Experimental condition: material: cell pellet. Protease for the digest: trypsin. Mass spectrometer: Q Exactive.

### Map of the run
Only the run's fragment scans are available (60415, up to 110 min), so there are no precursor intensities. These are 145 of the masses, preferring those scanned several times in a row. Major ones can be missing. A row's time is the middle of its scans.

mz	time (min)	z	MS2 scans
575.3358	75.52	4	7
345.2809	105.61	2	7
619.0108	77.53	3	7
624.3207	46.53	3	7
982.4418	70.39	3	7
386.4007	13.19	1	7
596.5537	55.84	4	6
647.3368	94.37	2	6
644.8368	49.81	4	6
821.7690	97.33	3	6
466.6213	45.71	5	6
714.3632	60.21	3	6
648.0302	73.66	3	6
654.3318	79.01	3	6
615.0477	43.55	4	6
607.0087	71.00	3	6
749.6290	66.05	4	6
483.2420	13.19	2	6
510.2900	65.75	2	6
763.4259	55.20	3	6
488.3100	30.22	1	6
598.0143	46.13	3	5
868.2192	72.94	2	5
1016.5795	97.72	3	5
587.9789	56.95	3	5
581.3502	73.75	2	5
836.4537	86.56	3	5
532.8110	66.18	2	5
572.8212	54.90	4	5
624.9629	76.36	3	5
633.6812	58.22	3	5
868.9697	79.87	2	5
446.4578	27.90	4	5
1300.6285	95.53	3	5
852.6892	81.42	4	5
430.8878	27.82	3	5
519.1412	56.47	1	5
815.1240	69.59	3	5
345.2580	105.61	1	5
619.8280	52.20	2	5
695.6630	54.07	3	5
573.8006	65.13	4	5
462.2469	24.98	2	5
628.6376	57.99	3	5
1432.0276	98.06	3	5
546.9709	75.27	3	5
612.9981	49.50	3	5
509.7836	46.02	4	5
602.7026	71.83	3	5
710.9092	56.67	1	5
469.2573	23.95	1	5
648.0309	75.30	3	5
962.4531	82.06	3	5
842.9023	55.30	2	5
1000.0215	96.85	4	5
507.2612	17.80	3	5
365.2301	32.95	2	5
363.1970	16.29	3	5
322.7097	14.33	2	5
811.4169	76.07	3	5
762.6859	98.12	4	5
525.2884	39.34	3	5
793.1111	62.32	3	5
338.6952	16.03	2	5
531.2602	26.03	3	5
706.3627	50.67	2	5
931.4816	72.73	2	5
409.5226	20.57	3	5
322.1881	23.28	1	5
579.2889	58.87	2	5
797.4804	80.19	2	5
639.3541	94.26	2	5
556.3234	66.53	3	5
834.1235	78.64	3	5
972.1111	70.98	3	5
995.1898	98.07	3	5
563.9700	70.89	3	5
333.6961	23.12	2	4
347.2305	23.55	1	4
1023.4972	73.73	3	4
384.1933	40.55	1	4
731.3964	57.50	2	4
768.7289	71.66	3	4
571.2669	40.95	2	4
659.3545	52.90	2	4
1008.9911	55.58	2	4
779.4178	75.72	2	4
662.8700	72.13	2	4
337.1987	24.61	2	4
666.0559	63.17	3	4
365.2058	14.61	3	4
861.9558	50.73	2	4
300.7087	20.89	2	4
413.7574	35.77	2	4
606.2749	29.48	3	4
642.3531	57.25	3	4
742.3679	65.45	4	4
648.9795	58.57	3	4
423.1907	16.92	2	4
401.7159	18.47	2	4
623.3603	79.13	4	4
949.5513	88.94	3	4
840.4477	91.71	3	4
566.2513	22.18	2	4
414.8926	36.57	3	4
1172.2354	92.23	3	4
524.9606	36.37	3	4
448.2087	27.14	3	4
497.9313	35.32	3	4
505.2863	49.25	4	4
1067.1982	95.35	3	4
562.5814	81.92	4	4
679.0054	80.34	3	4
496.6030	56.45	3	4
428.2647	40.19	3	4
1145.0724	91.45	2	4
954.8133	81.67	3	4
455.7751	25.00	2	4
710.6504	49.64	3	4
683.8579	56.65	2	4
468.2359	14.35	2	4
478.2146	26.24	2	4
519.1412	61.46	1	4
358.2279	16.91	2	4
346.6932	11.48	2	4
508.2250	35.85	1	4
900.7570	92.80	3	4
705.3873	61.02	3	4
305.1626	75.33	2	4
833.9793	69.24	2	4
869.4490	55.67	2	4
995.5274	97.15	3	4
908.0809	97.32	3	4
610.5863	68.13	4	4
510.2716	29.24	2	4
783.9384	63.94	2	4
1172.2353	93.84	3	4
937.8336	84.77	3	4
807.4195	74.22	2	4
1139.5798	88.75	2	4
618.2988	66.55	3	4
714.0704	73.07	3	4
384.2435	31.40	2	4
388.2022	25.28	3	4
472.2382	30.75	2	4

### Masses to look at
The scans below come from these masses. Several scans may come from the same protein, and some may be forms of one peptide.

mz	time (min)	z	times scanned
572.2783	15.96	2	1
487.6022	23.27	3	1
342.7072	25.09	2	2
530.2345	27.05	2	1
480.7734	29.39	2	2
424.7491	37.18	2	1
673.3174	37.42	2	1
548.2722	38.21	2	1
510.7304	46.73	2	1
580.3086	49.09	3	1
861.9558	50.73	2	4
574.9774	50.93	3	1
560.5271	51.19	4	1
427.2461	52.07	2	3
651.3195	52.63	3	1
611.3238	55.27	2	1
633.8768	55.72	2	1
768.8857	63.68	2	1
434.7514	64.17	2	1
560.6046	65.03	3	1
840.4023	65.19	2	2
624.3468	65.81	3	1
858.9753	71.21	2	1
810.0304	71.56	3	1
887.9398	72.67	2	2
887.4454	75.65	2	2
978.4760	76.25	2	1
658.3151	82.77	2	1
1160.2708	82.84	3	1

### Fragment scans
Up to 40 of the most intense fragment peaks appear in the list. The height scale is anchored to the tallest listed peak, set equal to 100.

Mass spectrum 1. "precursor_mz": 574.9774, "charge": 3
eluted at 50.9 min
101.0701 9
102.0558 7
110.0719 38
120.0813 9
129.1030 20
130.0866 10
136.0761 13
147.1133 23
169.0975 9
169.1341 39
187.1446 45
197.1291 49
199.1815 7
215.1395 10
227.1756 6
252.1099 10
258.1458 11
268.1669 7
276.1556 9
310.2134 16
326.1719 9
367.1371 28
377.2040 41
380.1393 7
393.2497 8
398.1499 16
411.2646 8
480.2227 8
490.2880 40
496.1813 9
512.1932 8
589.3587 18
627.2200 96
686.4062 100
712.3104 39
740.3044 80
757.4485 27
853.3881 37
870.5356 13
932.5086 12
Ion assignments: 147.1133 y1 +K, 276.1556 y2 +E, 377.2040 y3 +T, 490.2880 y4 +L, 589.3587 y5 +V, 686.4062 y6 +P, 757.4485 y7 +A, 870.5356 y8 +I, 398.1499 b3 +MEH, 512.1932 b4 +N, 627.2200 b5 +D, 740.3044 b6 +I, 853.3881 b7 +I, 129.1030 y1-H2O, 130.0866 y1-NH3, 258.1458 y2-H2O, 380.1393 b3-H2O, 712.3104 a6, 169.0975 int(AP), 169.1341 int(PV-CO), 187.1446 int(LT-CO), 197.1291 int(PV), 199.1815 int(II-CO), 215.1395 int(LT), 227.1756 int(II), 252.1099 int(HN), 268.1669 int(APV), 310.2134 int(PVL), 367.1371 int(HND), 480.2227 int(HNDI), 496.1813 int(EHND), 102.0558 imm. E, 110.0719 imm. H
Likeliest peptide: MEHNDIIIAPVLTEK
Certainty: 99%

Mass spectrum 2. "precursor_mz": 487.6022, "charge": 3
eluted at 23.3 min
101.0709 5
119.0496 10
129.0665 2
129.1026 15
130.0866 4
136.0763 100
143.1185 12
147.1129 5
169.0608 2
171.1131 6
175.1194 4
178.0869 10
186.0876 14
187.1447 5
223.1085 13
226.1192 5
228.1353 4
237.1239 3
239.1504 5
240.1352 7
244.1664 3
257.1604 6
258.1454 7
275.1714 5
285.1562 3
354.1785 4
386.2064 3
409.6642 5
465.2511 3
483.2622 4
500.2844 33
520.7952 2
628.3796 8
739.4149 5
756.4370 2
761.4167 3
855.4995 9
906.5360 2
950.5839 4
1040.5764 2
Ion assignments: 147.1129 y1 +K, 275.1714 y2 +Q, 500.2844 y4 +PQ, 628.3796 y5 +K, 756.4370 y6 +Q, 855.4995 y7 +V, 1040.5764 y9 +GQ, 520.7952 y9^2, 129.1026 y1-H2O, 130.0866 y1-NH3, 257.1604 y2-H2O, 258.1454 y2-NH3, 386.2064 y3-NH3, 483.2622 y4-NH3, 739.4149 y6-NH3, 223.1085 a2, 143.1185 int(GI-CO), 171.1131 int(GI), 186.0876 int(GQ), 226.1192 int(PQ), 228.1353 int(QV), 285.1562 int(GQV), 354.1785 int(PQQ), 101.0709 imm. Q, 136.0763 imm. Y
Likeliest peptide: YSGIGQVQKPQQK
Certainty: 99%

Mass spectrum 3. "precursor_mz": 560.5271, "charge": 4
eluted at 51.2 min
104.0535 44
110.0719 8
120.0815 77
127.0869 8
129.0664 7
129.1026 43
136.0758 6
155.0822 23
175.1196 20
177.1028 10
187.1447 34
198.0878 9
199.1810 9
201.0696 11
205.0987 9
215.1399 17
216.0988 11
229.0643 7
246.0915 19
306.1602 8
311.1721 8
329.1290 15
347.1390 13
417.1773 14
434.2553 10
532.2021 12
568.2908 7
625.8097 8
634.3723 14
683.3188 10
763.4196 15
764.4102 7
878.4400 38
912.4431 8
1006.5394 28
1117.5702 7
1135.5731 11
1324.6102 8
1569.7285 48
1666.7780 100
Ion assignments: 175.1196 y1 +R, 306.1602 y2 +M, 434.2553 y3 +K, 634.3723 y5 +SL, 763.4196 y6 +E, 878.4400 y7 +D, 1006.5394 y8 +K, 1135.5731 y9 +E, 568.2908 y9^2, 625.8097 y10^2 +D, 683.3188 y11^2 +D, 1569.7285 y13 +GF, 1666.7780 y14 +P, 246.0915 b2 +MN, 347.1390 b3 +T, 1117.5702 y9-H2O, 229.0643 b2-NH3, 329.1290 b3-H2O, 127.0869 int(PG-CO), 155.0822 int(PG), 177.1028 int(GF-CO), 187.1447 int(TI-CO), 198.0878 int(NT-H2O), 205.0987 int(GF), 215.1399 int(TI), 216.0988 int(NT), 417.1773 int(PGFD), 532.2021 int(PGFDD), 104.0535 imm. M, 120.0815 imm. F
Likeliest peptide: MNTIIPGFDDEKDESLKMR
Certainty: 99%

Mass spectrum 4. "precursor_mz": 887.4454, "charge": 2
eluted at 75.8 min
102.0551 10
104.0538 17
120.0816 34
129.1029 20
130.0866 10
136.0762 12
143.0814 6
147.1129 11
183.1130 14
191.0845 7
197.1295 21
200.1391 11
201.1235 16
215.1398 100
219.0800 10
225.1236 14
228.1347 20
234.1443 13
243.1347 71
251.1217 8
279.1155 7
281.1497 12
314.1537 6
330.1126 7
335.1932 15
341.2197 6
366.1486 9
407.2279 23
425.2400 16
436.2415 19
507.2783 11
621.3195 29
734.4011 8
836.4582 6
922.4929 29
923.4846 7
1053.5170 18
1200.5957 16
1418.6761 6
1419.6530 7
Ion assignments: 147.1129 y1 +K, 234.1443 y2 +S, 335.1932 y3 +T, 436.2415 y4 +T, 507.2783 y5 +A, 621.3195 y6 +N, 734.4011 y7 +I, 922.4929 y9 +ST, 1053.5170 y10 +M, 1200.5957 y11 +F, 1418.6761 y13 +SM, 243.1347 b2 +EL, 129.1029 y1-H2O, 130.0866 y1-NH3, 225.1236 b2-H2O, 425.2400 b4-H2O, 102.0551 a1, 215.1398 a2, 183.1130 int(IS-H2O), 191.0845 int(SM-CO), 200.1391 int(IN-CO), 201.1235 int(IS), 219.0800 int(SM), 228.1347 int(IN), 251.1217 int(MF-CO), 279.1155 int(MF), 366.1486 int(SMF), 104.0538 imm. M, 120.0816 imm. F
Likeliest peptide: ELISMFMSTINATTSK
Certainty: 99%

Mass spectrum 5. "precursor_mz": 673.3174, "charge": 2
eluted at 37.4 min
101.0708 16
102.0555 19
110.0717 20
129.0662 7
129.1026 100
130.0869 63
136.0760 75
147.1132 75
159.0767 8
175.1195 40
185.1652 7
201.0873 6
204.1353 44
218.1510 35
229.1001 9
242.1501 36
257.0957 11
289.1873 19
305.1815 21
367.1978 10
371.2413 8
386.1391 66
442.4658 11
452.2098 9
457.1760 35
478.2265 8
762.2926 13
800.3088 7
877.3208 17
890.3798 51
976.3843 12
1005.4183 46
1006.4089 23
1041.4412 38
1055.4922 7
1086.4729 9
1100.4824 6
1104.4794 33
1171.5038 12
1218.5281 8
Ion assignments: 147.1132 y1 +K, 218.1510 y2 +A, 305.1815 y3 +S, 890.3798 y8, 1005.4183 y9 +D, 1104.4794 y10 +V, 129.0662 b2 +GA, 242.1501 b3 +I, 1041.4412 b10, 129.1026 y1-H2O, 130.0869 y1-NH3, 1086.4729 y10-H2O, 101.0708 a2, 159.0767 int(SA), 102.0555 imm. E, 136.0760 imm. Y
Likeliest peptide: GAIVDGEVYDSAK and a sodium ion in place of a proton (+21.982 Da), position not fixed by the fragments
Certainty: 90%

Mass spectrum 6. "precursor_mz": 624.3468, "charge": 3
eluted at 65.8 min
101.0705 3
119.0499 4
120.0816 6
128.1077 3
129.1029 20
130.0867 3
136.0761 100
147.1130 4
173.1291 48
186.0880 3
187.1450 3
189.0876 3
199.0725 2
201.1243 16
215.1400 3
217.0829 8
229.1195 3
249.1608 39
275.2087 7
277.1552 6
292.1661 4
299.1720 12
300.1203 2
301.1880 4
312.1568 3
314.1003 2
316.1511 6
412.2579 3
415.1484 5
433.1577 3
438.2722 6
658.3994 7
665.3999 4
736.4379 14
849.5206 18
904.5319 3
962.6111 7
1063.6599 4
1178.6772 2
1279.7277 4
Ion assignments: 147.1130 y1 +K, 275.2087 y2 +K, 438.2722 y3 +Y, 665.3999 y5 +NL, 736.4379 y6 +A, 849.5206 y7 +I, 962.6111 y8 +I, 1063.6599 y9 +T, 1178.6772 y10 +D, 1279.7277 y11 +T, 277.1552 b2 +YL, 129.1029 y1-H2O, 130.0867 y1-NH3, 249.1608 a2, 173.1291 int(LS-CO), 186.0880 int(AN), 187.1450 int(TI-CO), 189.0876 int(DT-CO), 199.0725 int(DT-H2O), 201.1243 int(LS), 215.1400 int(TI), 217.0829 int(DT), 229.1195 int(LD), 292.1661 int(YK), 299.1720 int(IAN), 316.1511 int(SLD), 412.2579 int(IIAN), 433.1577 int(DTDT), 136.0761 imm. Y
Likeliest peptide: YLSLDTDTIIANLYKK
Certainty: 99%

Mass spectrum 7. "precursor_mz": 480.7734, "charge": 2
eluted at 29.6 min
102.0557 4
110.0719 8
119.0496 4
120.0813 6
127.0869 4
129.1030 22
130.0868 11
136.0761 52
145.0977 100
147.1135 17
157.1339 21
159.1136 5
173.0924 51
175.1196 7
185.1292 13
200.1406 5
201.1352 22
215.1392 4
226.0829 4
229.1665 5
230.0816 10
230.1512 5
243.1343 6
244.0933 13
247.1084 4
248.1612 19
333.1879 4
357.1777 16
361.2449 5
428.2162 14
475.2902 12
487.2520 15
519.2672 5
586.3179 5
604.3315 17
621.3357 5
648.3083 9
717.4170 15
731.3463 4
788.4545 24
Ion assignments: 147.1135 y1 +K, 248.1612 y2 +T, 361.2449 y3 +I, 475.2902 y4 +N, 604.3315 y5 +E, 717.4170 y6 +I, 788.4545 y7 +A, 173.0924 b2 +TA, 129.1030 y1-H2O, 130.0868 y1-NH3, 230.1512 y2-H2O, 586.3179 y5-H2O, 145.0977 a2, 157.1339 int(AI-CO), 185.1292 int(AI), 215.1392 int(IT), 226.0829 int(EN-H2O), 243.1343 int(IE), 244.0933 int(EN), 357.1777 int(IEN), 428.2162 int(AIEN), 102.0557 imm. E
Likeliest peptide: TAAIENITK
Certainty: 99%

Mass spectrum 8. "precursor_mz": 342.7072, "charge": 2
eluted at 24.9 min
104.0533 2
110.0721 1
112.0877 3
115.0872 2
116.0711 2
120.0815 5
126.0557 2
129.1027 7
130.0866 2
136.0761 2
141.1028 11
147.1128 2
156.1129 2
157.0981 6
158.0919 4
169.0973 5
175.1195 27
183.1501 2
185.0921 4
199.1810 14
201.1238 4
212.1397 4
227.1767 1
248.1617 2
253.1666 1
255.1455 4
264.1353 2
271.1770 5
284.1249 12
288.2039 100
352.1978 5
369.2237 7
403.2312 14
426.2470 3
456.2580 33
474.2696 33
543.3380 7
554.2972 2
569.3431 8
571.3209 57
Ion assignments: no assignments
Likeliest peptide: unassigned

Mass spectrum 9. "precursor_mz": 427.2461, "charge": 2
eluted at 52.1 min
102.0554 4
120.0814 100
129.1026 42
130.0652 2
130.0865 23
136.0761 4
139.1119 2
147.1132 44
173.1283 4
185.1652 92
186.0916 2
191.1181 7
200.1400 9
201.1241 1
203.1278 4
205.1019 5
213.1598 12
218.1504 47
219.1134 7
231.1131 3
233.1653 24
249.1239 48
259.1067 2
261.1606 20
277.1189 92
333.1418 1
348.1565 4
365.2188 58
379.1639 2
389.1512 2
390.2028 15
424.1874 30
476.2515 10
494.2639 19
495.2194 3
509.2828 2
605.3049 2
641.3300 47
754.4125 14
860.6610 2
Ion assignments: 147.1132 y1 +K, 218.1504 y2 +A, 365.2188 y3 +F, 494.2639 y4 +E, 641.3300 y5 +F, 754.4125 y6 +L, 213.1598 b2 +VL, 129.1026 y1-H2O, 130.0865 y1-NH3, 200.1400 y2-H2O, 201.1241 y2-NH3, 476.2515 y4-H2O, 185.1652 a2, 191.1181 int(FA-CO), 219.1134 int(FA), 233.1653 int(LF-CO), 249.1239 int(FE-CO), 259.1067 int(FE-H2O), 261.1606 int(LF), 277.1189 int(FE), 348.1565 int(EFA), 390.2028 int(LFE), 424.1874 int(FEF), 102.0554 imm. E, 120.0814 imm. F
Likeliest peptide: VLFEFAK
Certainty: 99%

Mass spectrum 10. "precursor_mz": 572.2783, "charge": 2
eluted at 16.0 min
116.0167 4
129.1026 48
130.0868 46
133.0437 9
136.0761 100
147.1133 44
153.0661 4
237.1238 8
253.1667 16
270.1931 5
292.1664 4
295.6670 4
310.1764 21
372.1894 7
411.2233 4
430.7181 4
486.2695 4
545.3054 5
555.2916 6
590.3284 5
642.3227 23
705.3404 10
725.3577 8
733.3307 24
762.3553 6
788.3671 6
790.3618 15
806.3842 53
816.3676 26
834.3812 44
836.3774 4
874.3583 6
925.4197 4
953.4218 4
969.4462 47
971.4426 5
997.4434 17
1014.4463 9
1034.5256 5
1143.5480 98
Ion assignments: 147.1133 y1 +K, 310.1764 y2 +Y, 411.2233 y3 +T, 874.3583 y7, 270.1931 b2 +LR, 486.2695 b4 +ES, 733.3307 b6 +SC[+57.0215], 834.3812 b7 +T, 997.4434 b8 +Y, 129.1026 y1-H2O, 130.0868 y1-NH3, 292.1664 y2-H2O, 253.1667 b2-NH3, 555.2916 b5-H2O, 816.3676 b7-H2O, 705.3404 a6, 806.3842 a7, 969.4462 a8, 1143.5480 precursor, 133.0437 imm. C(cam), 136.0761 imm. Y
Likeliest peptide: LRESSC[+57.0215]TYK
Certainty: 99%

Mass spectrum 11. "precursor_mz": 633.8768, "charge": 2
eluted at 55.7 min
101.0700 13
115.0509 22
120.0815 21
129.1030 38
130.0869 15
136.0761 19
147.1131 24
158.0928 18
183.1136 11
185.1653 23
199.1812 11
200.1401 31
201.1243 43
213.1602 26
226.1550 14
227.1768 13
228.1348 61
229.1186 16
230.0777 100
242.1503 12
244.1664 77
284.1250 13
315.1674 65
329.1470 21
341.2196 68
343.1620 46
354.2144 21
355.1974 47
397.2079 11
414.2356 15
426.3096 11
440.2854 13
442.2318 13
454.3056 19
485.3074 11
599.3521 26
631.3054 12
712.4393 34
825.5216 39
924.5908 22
Ion assignments: 147.1131 y1 +K, 244.1664 y2 +P, 485.3074 y4 +IQ, 599.3521 y5 +N, 712.4393 y6 +L, 825.5216 y7 +L, 924.5908 y8 +V, 115.0509 b2 +GG, 230.0777 b3 +D, 343.1620 b4 +I, 442.2318 b5 +V, 129.1030 y1-H2O, 130.0869 y1-NH3, 226.1550 y2-H2O, 354.2144 y3-H2O, 355.1974 y3-NH3, 315.1674 a4, 414.2356 a5, 185.1653 int(IV-CO), 199.1812 int(LL-CO), 200.1401 int(LN-CO), 201.1243 int(DI-CO), 213.1602 int(IV), 227.1768 int(LL), 228.1348 int(LN), 229.1186 int(DI), 242.1503 int(IQ), 341.2196 int(LLN), 440.2854 int(VLLN), 454.3056 int(LLNI), 101.0700 imm. Q
Likeliest peptide: GGDIVLLNIQPK
Certainty: 99%

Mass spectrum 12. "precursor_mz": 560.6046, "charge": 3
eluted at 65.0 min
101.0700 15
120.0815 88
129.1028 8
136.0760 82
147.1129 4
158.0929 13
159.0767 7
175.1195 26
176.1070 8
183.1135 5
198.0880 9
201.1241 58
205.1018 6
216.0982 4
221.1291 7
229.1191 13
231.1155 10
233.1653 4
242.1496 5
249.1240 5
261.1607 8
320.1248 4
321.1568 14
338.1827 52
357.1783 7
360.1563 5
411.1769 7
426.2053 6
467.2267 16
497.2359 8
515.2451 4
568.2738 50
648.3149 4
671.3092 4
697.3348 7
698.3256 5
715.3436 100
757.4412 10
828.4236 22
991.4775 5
Ion assignments: 175.1195 y1 +R, 338.1827 y2 +Y, 467.2267 y3 +E, 568.2738 y4 +T, 715.3436 y5 +F, 828.4236 y6 +I, 229.1191 b2 +DL, 357.1783 b3 +Q, 515.2451 b5 +SA, 158.0929 y1-NH3, 321.1568 y2-NH3, 697.3348 y5-H2O, 497.2359 b5-H2O, 201.1241 a2, 159.0767 int(SA), 198.0880 int(QS-H2O), 216.0982 int(QS), 221.1291 int(FT-CO), 231.1155 int(FT-H2O), 233.1653 int(IF-CO), 242.1496 int(LQ), 249.1240 int(FT), 261.1607 int(IF), 101.0700 imm. Q, 120.0815 imm. F, 136.0760 imm. Y
Likeliest peptide: DLQSASSYIFTEYR
Certainty: 99%

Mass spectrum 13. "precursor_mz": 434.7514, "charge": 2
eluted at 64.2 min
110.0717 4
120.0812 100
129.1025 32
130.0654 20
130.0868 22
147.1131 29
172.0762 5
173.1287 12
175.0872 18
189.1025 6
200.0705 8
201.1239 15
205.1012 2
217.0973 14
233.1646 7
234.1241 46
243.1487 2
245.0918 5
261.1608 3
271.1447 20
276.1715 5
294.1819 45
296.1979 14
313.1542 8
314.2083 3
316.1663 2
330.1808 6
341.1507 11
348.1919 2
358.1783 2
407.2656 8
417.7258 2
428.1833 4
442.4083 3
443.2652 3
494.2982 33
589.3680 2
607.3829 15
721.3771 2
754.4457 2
Ion assignments: 147.1131 y1 +K, 294.1819 y2 +F, 407.2656 y3 +L, 494.2982 y4 +S, 607.3829 y5 +L, 754.4457 y6 +F, 129.1025 y1-H2O, 130.0868 y1-NH3, 276.1715 y2-H2O, 589.3680 y5-H2O, 245.0918 b2-NH3, 358.1783 b3-NH3, 234.1241 a2, 173.1287 int(LS-CO), 201.1239 int(LS), 233.1646 int(FL-CO), 261.1608 int(FL), 296.1979 int(LSL-H2O), 314.2083 int(LSL), 330.1808 int(FLS-H2O), 348.1919 int(FLS), 120.0812 imm. F
Likeliest peptide: NFLSLFK
Certainty: 99%

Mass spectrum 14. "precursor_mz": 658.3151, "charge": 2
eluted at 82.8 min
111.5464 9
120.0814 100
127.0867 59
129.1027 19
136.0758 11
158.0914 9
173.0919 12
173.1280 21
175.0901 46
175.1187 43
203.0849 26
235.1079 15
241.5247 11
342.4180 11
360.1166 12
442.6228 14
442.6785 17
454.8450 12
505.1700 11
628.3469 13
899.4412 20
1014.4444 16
Ion assignments: no assignments
Likeliest peptide: none found

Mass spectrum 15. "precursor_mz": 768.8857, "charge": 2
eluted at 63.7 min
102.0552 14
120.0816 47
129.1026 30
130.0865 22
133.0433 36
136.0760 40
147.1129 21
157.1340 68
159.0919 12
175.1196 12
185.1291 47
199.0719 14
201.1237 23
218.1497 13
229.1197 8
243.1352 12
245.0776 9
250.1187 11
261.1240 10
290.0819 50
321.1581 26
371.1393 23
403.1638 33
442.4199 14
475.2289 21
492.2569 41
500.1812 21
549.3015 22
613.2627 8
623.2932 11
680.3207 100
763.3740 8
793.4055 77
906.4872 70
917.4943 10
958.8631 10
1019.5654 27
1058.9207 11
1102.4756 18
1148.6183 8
Ion assignments: 175.1196 y1 +R, 492.2569 y4 +PYG, 623.2932 y5 +M, 680.3207 y6 +G, 793.4055 y7 +I, 906.4872 y8 +L, 1019.5654 y9 +L, 1148.6183 y10 +E, 229.1197 b2 +EV, 475.2289 y4-NH3, 371.1393 b3-H2O, 500.1812 b4-H2O, 613.2627 b5-H2O, 102.0552 a1, 201.1237 a2, 243.1352 int(EL), 261.1240 int(PY), 290.0819 int(C[+57.0215]E), 403.1638 int(C[+57.0215]EL), 133.0433 imm. C(cam), 136.0760 imm. Y
Likeliest peptide: EVC[+57.0215]ELLIGMPYGR
Certainty: 99%

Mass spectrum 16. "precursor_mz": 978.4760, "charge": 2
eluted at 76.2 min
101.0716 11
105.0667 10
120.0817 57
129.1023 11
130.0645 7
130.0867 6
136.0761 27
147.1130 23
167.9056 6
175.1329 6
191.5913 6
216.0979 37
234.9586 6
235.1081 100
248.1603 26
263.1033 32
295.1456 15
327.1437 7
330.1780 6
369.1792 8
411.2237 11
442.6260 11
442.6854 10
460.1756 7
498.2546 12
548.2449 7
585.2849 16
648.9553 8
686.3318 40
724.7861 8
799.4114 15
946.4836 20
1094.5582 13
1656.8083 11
Ion assignments: 147.1130 y1 +K, 248.1603 y2 +T, 411.2237 y3 +Y, 498.2546 y4 +S, 585.2849 y5 +S, 686.3318 y6 +T, 799.4114 y7 +L, 946.4836 y8 +F, 263.1033 b2 +DF, 129.1023 y1-H2O, 130.0867 y1-NH3, 460.1756 b4-H2O, 235.1081 a2, 216.0979 int(SQ), 295.1456 int(FF), 101.0716 imm. Q, 120.0817 imm. F, 136.0761 imm. Y
Likeliest peptide: DFSQANSLFFLTSSYTK
Certainty: 99%

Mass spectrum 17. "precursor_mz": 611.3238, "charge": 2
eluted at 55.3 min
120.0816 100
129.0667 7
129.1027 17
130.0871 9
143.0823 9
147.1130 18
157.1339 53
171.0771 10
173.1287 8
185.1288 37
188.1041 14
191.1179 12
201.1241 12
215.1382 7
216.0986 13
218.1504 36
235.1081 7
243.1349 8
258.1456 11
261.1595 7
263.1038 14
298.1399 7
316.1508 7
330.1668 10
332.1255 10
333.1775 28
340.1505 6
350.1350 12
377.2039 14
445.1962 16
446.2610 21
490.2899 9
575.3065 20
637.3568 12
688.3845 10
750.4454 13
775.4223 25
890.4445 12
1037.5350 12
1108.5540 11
Ion assignments: 147.1130 y1 +K, 218.1504 y2 +A, 333.1775 y3 +D, 446.2610 y4 +I, 575.3065 y5 +E, 688.3845 y6 +I, 775.4223 y7 +S, 890.4445 y8 +D, 1108.5540 y10 +AF, 185.1288 b2 +IA, 129.1027 y1-H2O, 130.0871 y1-NH3, 201.1241 y2-NH3, 316.1508 y3-NH3, 157.1339 a2, 215.1382 int(IE-CO), 235.1081 int(FD-CO), 243.1349 int(IE), 263.1038 int(FD), 330.1668 int(SIE), 332.1255 int(FDS-H2O), 350.1350 int(FDS), 445.1962 int(DSIE), 120.0816 imm. F
Likeliest peptide: IAFDSIEIDAK
Certainty: 99%
Apparently also in the isolation window: NTSGILFLTEK, charge 2, m/z 611.84; its peaks: 216.0986 b2, 377.2039 y3, 490.2899 y4, 637.3568 y5, 750.4454 y6

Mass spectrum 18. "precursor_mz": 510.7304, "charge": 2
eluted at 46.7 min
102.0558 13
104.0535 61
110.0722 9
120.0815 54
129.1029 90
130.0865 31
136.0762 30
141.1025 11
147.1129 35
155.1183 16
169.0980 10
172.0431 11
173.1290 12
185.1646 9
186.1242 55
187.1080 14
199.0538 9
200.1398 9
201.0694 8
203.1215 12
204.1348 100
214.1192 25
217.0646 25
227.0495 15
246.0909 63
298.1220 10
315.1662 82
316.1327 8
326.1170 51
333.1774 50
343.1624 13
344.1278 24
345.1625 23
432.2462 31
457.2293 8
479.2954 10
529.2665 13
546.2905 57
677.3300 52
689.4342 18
Ion assignments: 147.1129 y1 +K, 204.1348 y2 +G, 333.1774 y3 +E, 432.2462 y4 +V, 546.2905 y5 +N, 677.3300 y6 +M, 344.1278 b3 +C[+39.9949]TV, 129.1029 y1-H2O, 130.0865 y1-NH3, 186.1242 y2-H2O, 187.1080 y2-NH3, 315.1662 y3-H2O, 529.2665 y5-NH3, 227.0495 b2-H2O, 326.1170 b3-H2O, 217.0646 a2, 316.1327 a3, 214.1192 int(NV), 246.0909 int(MN), 343.1624 int(NVE), 345.1625 int(VMN), 102.0558 imm. E, 104.0535 imm. M
Likeliest peptide: C[+39.9949]TVMNVEGK
Certainty: 75%
Other possibilities: none of these 25%

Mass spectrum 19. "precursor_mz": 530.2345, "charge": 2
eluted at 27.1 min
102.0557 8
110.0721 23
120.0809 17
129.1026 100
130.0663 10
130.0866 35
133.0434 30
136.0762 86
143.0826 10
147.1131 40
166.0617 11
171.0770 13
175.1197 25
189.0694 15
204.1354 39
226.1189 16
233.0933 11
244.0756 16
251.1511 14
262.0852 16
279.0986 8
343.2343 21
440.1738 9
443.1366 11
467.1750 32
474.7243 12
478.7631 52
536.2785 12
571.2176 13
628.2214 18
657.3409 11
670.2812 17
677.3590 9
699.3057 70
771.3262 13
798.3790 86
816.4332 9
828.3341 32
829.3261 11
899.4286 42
Ion assignments: 147.1131 y1 +K, 204.1354 y2 +G, 699.3057 y6, 798.3790 y7 +V, 899.4286 y8 +T, 262.0852 b2 +C[+57.0215]T, 129.1026 y1-H2O, 130.0866 y1-NH3, 244.0756 b2-H2O, 133.0434 a1
Likeliest peptide: C[+57.0215]TVMNVEGK with a sodium ion in place of a proton (+21.982 Da) (unlocalised)
Certainty: 90%

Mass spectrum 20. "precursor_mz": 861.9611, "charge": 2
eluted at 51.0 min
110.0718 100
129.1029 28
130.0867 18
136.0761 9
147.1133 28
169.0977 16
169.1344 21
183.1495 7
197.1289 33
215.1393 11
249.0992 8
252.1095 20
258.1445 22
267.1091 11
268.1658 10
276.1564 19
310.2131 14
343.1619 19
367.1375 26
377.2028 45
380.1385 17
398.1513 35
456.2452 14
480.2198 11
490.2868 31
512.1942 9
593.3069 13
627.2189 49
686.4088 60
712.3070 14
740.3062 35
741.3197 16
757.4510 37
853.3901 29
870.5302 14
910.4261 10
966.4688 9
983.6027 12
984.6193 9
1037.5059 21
The same neutral mass as scan 1, at another charge and at about the same time. Shared peaks include that scan's b7, y1, y2, y3, y4, y6, y7 and y8.
Ion assignments: 147.1133 y1 +K, 276.1564 y2 +E, 377.2028 y3 +T, 490.2868 y4 +L, 686.4088 y6 +PV, 757.4510 y7 +A, 870.5302 y8 +I, 983.6027 y9 +I, 398.1513 b3 +MEH, 512.1942 b4 +N, 627.2189 b5 +D, 740.3062 b6 +I, 853.3901 b7 +I, 966.4688 b8 +I, 1037.5059 b9 +A, 129.1029 y1-H2O, 130.0867 y1-NH3, 258.1445 y2-H2O, 380.1385 b3-H2O, 712.3070 a6, 169.0977 int(AP), 169.1344 int(PV-CO), 197.1289 int(PV), 215.1393 int(LT), 249.0992 int(EH-H2O), 252.1095 int(HN), 267.1091 int(EH), 268.1658 int(APV), 310.2131 int(PVL), 343.1619 int(NDI), 367.1375 int(HND), 456.2452 int(NDII), 480.2198 int(HNDI), 110.0718 imm. H
Likeliest peptide: MEHNDIIIAPVLTEK
Certainty: 99%

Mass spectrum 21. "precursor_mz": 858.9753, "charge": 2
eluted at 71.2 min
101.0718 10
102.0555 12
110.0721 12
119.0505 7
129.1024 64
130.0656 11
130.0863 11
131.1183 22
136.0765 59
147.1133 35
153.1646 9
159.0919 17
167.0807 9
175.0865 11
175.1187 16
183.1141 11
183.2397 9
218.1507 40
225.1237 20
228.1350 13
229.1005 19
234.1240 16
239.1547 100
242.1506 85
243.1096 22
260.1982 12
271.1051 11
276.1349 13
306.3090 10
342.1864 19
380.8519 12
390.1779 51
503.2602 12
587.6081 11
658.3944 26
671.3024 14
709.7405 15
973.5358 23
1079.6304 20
Ion assignments: 147.1133 y1 +K, 218.1507 y2 +A, 658.3944 y6, 973.5358 y9 +SDL, 242.1506 b2 +IQ, 503.2602 b4 +NF, 129.1024 y1-H2O, 130.0863 y1-NH3, 225.1237 b2-NH3, 342.1864 int(LPM), 390.1779 int(QNF), 101.0718 imm. Q
Likeliest peptide: IQNFQLSDLPMLVAK
Certainty: 90%

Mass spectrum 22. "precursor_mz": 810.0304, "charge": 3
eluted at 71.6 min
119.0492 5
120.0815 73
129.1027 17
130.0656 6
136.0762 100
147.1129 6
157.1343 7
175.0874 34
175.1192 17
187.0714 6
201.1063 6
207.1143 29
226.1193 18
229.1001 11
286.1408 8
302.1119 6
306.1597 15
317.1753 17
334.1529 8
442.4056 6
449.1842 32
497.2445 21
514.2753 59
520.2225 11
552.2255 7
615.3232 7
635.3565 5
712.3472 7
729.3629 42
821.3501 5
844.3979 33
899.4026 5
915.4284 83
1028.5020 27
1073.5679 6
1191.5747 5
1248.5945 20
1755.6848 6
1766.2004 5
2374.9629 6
Ion assignments: 175.1192 y1 +R, 514.2753 y4 +PQN, 615.3232 y5 +T, 729.3629 y6 +N, 844.3979 y7 +D, 915.4284 y8 +A, 1028.5020 y9 +I, 1191.5747 y10 +Y, 1248.5945 y11 +G, 334.1529 b2 +FW, 449.1842 b3 +D, 520.2225 b4 +A, 821.3501 b7 +VSD, 497.2445 y4-NH3, 712.3472 y6-NH3, 306.1597 a2, 187.0714 int(DA), 201.1063 int(PM-CO), 226.1193 int(PQ), 229.1001 int(PM), 286.1408 int(DAV), 302.1119 int(WD), 120.0815 imm. F, 136.0762 imm. Y
Likeliest peptide: FWDAVSDPMMGYIADNTPQNR
Certainty: 99%

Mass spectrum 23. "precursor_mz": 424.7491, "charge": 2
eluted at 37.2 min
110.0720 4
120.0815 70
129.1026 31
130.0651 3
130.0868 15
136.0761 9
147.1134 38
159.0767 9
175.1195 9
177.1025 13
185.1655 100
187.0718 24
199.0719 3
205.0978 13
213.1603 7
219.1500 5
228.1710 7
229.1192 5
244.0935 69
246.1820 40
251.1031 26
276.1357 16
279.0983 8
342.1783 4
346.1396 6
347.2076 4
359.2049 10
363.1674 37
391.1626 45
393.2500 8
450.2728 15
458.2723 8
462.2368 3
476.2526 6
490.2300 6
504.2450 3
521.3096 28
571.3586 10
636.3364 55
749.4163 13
Ion assignments: 147.1134 y1 +K, 246.1820 y2 +V, 393.2500 y3 +F, 450.2728 y4 +G, 521.3096 y5 +A, 636.3364 y6 +D, 749.4163 y7 +I, 213.1603 b2 +VI, 129.1026 y1-H2O, 130.0868 y1-NH3, 228.1710 y2-H2O, 185.1655 a2, 159.0767 int(DA-CO), 177.1025 int(GF-CO), 187.0718 int(DA), 205.0978 int(GF), 229.1192 int(ID), 244.0935 int(DAG), 276.1357 int(AGF), 391.1626 int(DAGF), 120.0815 imm. F
Likeliest peptide: VIDAGFVK
Certainty: 99%

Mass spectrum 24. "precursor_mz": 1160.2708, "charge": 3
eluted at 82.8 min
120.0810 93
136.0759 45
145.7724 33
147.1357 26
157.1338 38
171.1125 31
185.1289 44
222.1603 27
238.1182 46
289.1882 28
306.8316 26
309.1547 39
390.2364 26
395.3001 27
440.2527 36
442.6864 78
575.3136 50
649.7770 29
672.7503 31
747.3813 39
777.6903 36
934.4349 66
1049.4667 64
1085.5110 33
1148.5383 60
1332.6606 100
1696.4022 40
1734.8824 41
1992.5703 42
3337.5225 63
Ion assignments: 289.1882 y3 +AAK, 390.2364 y4 +T, 575.3136 y6 +AN, 934.4349 y9 +TEE, 1049.4667 y10 +D, 1148.5383 y11 +V, 185.1289 b2 +IA, 1332.6606 b12, 157.1338 a2, 171.1125 int(IG), 120.0810 imm. F, 136.0759 imm. Y
Likeliest peptide: IAFDSIEIDAKEYLIGPTAVALVDTEEANTAAK
Certainty: 90%

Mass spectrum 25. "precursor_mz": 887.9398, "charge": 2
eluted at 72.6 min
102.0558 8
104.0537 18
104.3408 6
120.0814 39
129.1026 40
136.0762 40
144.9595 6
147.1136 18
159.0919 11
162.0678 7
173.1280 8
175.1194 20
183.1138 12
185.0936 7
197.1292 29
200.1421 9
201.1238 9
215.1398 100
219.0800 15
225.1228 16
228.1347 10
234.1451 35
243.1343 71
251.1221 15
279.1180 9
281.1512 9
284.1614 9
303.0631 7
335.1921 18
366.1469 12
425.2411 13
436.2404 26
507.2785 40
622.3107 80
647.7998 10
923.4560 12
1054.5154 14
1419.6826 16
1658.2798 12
Compared with scan 4, the neutral mass is about 0.99 Da heavier. Shared peaks include scan 4's b2, y1, y2, y3, y4 and y5. Moved by the same mass: that scan's y6 to 622.3107, y10 to 1054.5154.
Ion assignments: 147.1136 y1 +K, 234.1451 y2 +S, 335.1921 y3 +T, 436.2404 y4 +T, 507.2785 y5 +A, 622.3107 y6 +N[+0.9840], 923.4560 y9 +STI, 1054.5154 y10 +M, 243.1343 b2 +EL, 129.1026 y1-H2O, 225.1228 b2-H2O, 425.2411 b4-H2O, 102.0558 a1, 215.1398 a2, 173.1280 int(IS-CO), 183.1138 int(IS-H2O), 201.1238 int(IS), 219.0800 int(SM), 251.1221 int(MF-CO), 279.1180 int(MF), 366.1469 int(SMF), 104.0537 imm. M, 120.0814 imm. F
Likeliest peptide: ELISMFMSTIN[+0.9840]ATTSK
Certainty: 99%

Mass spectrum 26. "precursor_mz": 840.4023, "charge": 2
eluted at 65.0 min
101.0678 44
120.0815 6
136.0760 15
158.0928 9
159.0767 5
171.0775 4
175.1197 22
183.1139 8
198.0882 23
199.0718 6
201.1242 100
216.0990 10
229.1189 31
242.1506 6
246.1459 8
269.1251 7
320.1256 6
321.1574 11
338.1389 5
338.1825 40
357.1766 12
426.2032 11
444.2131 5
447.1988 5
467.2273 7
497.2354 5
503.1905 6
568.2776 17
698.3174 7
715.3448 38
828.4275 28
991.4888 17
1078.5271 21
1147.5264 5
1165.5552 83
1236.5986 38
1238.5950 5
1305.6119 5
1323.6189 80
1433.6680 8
The same neutral mass as scan 12, at another charge and at about the same time. The peaks in common include that scan's b2, b3, y1, y2, y3, y4, y5 and y6.
Ion assignments: 175.1197 y1 +R, 338.1825 y2 +Y, 467.2273 y3 +E, 568.2776 y4 +T, 715.3448 y5 +F, 828.4275 y6 +I, 991.4888 y7 +Y, 1078.5271 y8 +S, 1165.5552 y9 +S, 1236.5986 y10 +A, 1323.6189 y11 +S, 229.1189 b2 +DL, 357.1766 b3 +Q, 444.2131 b4 +S, 158.0928 y1-NH3, 321.1574 y2-NH3, 698.3174 y5-NH3, 1147.5264 y9-H2O, 1305.6119 y11-H2O, 1433.6680 y12-H2O, 426.2032 b4-H2O, 497.2354 b5-H2O, 201.1242 a2, 159.0767 int(SA), 198.0882 int(QS-H2O), 216.0990 int(QS), 242.1506 int(LQ), 320.1256 int(SSY-H2O), 338.1389 int(SSY), 120.0815 imm. F, 136.0760 imm. Y
Likeliest peptide: DLQSASSYIFTEYR
Certainty: 99%

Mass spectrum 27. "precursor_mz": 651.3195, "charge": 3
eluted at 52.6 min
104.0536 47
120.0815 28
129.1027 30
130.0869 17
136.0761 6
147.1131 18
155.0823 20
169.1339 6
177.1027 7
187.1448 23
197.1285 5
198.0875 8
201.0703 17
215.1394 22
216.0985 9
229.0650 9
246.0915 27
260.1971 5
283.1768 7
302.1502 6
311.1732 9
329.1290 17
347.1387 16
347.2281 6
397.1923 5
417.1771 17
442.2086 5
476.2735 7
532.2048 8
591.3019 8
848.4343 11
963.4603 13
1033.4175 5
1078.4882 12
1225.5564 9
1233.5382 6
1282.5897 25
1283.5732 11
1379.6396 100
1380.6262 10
Relative to scan 3, the neutral mass is about 287.14 Da lighter. Recurring here: scan 3's b2 and b3. Shifted by that mass: scan 3's y3 to 147.1131 (y1 here), y5 to 347.2281 (y3 here), y6 to 476.2735 (y4 here), y7 to 591.3019 (y5 here), y9 to 848.4343 (y7 here).
Ion assignments: 147.1131 y1 +K, 260.1971 y2 +L, 347.2281 y3 +S, 476.2735 y4 +E, 591.3019 y5 +D, 848.4343 y7 +EK, 963.4603 y8 +D, 1078.4882 y9 +D, 1225.5564 y10 +F, 1282.5897 y11 +G, 1379.6396 y12 +P, 246.0915 b2 +MN, 347.1387 b3 +T, 1233.5382 b11, 129.1027 y1-H2O, 130.0869 y1-NH3, 229.0650 b2-NH3, 329.1290 b3-H2O, 442.2086 b4-H2O, 155.0823 int(PG), 187.1448 int(TI-CO), 197.1285 int(TI-H2O), 198.0875 int(NT-H2O), 215.1394 int(TI), 216.0985 int(NT), 302.1502 int(PGF), 417.1771 int(PGFD), 532.2048 int(PGFDD), 104.0536 imm. M, 120.0815 imm. F
Likeliest peptide: MNTIIPGFDDEKDESLK
Certainty: 99%

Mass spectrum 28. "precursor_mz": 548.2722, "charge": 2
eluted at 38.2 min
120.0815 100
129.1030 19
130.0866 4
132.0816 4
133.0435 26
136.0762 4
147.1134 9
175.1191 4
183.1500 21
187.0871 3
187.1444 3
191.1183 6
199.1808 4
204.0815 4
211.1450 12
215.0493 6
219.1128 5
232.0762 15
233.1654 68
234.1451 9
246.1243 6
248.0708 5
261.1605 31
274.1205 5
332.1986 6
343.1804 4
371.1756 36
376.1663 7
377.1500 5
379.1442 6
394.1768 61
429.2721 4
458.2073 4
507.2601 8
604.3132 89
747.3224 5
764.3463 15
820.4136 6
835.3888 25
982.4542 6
Ion assignments: 147.1134 y1 +K, 234.1451 y2 +S, 394.1768 y3 +C[+57.0215], 507.2601 y4 +I, 604.3132 y5 +P, 764.3463 y6 +C[+57.0215], 835.3888 y7 +A, 982.4542 y8 +F, 261.1605 b2 +IF, 332.1986 b3 +A, 129.1030 y1-H2O, 130.0866 y1-NH3, 376.1663 y3-H2O, 377.1500 y3-NH3, 747.3224 y6-NH3, 233.1654 a2, 183.1500 int(PI-CO), 191.1183 int(FA-CO), 204.0815 int(AC[+57.0215]-CO), 211.1450 int(PI), 219.1128 int(FA), 232.0762 int(AC[+57.0215]), 248.0708 int(C[+57.0215]S), 274.1205 int(IC[+57.0215]), 371.1756 int(C[+57.0215]PI), 379.1442 int(FAC[+57.0215]), 458.2073 int(PIC[+57.0215]S), 120.0815 imm. F, 133.0435 imm. C(cam)
Likeliest peptide: IFAC[+57.0215]PIC[+57.0215]SK
Certainty: 99%

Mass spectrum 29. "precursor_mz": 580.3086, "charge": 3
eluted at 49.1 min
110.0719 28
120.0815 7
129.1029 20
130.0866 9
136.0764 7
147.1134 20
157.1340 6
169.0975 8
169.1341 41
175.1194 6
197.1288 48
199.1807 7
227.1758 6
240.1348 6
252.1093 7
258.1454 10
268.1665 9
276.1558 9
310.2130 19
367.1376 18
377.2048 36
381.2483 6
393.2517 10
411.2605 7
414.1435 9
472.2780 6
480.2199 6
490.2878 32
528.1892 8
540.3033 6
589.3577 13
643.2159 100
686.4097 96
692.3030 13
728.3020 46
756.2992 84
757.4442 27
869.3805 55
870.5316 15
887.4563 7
Compared with scan 1, the neutral mass is about 15.99 Da heavier. Shared peaks include that scan's y1, y2, y3, y4, y5, y6, y7 and y8. Shifted by that mass: that scan's b3 to 414.1435, b4 to 528.1892, b5 to 643.2159, b6 to 756.2992, b7 to 869.3805.
Ion assignments: 147.1134 y1 +K, 276.1558 y2 +E, 377.2048 y3 +T, 490.2878 y4 +L, 589.3577 y5 +V, 686.4097 y6 +P, 757.4442 y7 +A, 870.5316 y8 +I, 414.1435 b3 +M[+15.9949]EH, 528.1892 b4 +N, 643.2159 b5 +D, 756.2992 b6 +I, 869.3805 b7 +I, 129.1029 y1-H2O, 130.0866 y1-NH3, 258.1454 y2-H2O, 472.2780 y4-H2O, 692.3030 b6-CH4SO, 728.3020 a6, 169.0975 int(AP), 169.1341 int(PV-CO), 197.1288 int(PV), 199.1807 int(II-CO), 227.1758 int(II), 252.1093 int(HN), 268.1665 int(APV), 310.2130 int(PVL), 367.1376 int(HND), 381.2483 int(IAPV), 411.2605 int(PVLT), 480.2199 int(HNDI), 540.3033 int(PVLTE), 110.0719 imm. H
Likeliest peptide: M[+15.9949]EHNDIIIAPVLTEK
Certainty: 99%

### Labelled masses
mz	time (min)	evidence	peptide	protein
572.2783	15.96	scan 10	LRESSC[+57.0215]TYK	rplJ
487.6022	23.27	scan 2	YSGIGQVQKPQQK	Transporter, major facilitator family protein (A0A0B7GW45)
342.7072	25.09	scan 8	unknown	-
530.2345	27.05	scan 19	C[+57.0215]TVMNVEGK plus a sodium ion in place of a proton (+21.982 Da), site not determined	rplW
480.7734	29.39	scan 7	TAAIENITK	rplJ
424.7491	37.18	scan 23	VIDAGFVK	Anti-sigma factor antagonist (A0A0B7GXP1)
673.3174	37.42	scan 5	GAIVDGEVYDSAK, carrying a sodium ion in place of a proton (+21.982 Da) at an undetermined site	rplJ
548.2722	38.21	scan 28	IFAC[+57.0215]PIC[+57.0215]SK	Anti-sigma factor antagonist (A0A0B7GXP1)
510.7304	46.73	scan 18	C[+39.9949]TVMNVEGK (uncertain)	rplW, if the peptide is right
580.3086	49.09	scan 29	M[+15.9949]EHNDIIIAPVLTEK	rplW
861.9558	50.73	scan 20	MEHNDIIIAPVLTEK	rplW
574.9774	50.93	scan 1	MEHNDIIIAPVLTEK	rplW
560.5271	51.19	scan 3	MNTIIPGFDDEKDESLKMR	Anti-sigma factor antagonist (A0A0B7GXP1)
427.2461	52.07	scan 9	VLFEFAK	rplJ
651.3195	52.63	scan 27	MNTIIPGFDDEKDESLK	Anti-sigma factor antagonist (A0A0B7GXP1)
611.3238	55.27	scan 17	IAFDSIEIDAK	rplJ
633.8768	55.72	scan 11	GGDIVLLNIQPK	Anti-sigma factor antagonist (A0A0B7GXP1)
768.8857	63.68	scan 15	EVC[+57.0215]ELLIGMPYGR	Transporter, major facilitator family protein (A0A0B7GW45)
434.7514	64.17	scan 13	NFLSLFK	Transporter, major facilitator family protein (A0A0B7GW45)
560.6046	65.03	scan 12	DLQSASSYIFTEYR	rplJ
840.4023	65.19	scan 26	DLQSASSYIFTEYR	rplJ
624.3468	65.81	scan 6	YLSLDTDTIIANLYKK	Transporter, major facilitator family protein (A0A0B7GW45)
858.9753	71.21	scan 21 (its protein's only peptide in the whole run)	IQNFQLSDLPMLVAK	dprA (rests on one peptide)
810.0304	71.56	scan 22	FWDAVSDPMMGYIADNTPQNR	Transporter, major facilitator family protein (A0A0B7GW45)
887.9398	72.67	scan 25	ELISMFMSTIN[+0.9840]ATTSK	rplJ
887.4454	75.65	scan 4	ELISMFMSTINATTSK	rplJ
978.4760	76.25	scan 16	DFSQANSLFFLTSSYTK	Transporter, major facilitator family protein (A0A0B7GW45)
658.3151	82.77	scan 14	unknown	-
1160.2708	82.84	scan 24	IAFDSIEIDAKEYLIGPTAVALVDTEEANTAAK	rplJ

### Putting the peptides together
- Scans 1, 19, 20 and 29: 2 peptides of Large ribosomal subunit protein uL23 (rplW, A0A0B7GX70, Treponema phagedenis). These scans cover residues 1-15 and 53-61 of its 94 residues. Scan 18 may belong here too.
- Scans 2, 6, 13, 15, 16 and 22: 6 peptides of Transporter, major facilitator family protein (TPHV1_150072, A0A0B7GW45, Treponema phagedenis). These scans cover residues 51-71, 218-224, 436-451, 493-509, 542-554 and 615-627 of its 629 residues.
- Scans 3, 11, 23, 27 and 28: 5 peptides of Anti-sigma factor antagonist (FUT82_16485, A0A0B7GXP1, Treponema phagedenis). These scans cover residues 1-19, 53-60, 90-101 and 143-151 of its 181 residues.
- Scans 4, 5, 7, 9, 10, 12, 17, 24, 25 and 26: 8 peptides of Large ribosomal subunit protein uL10 (rplJ, A0A0B7GYU5, Treponema phagedenis). These scans cover residues 13-35, 49-57, 66-105, 114-126 and 138-153 of its 209 residues.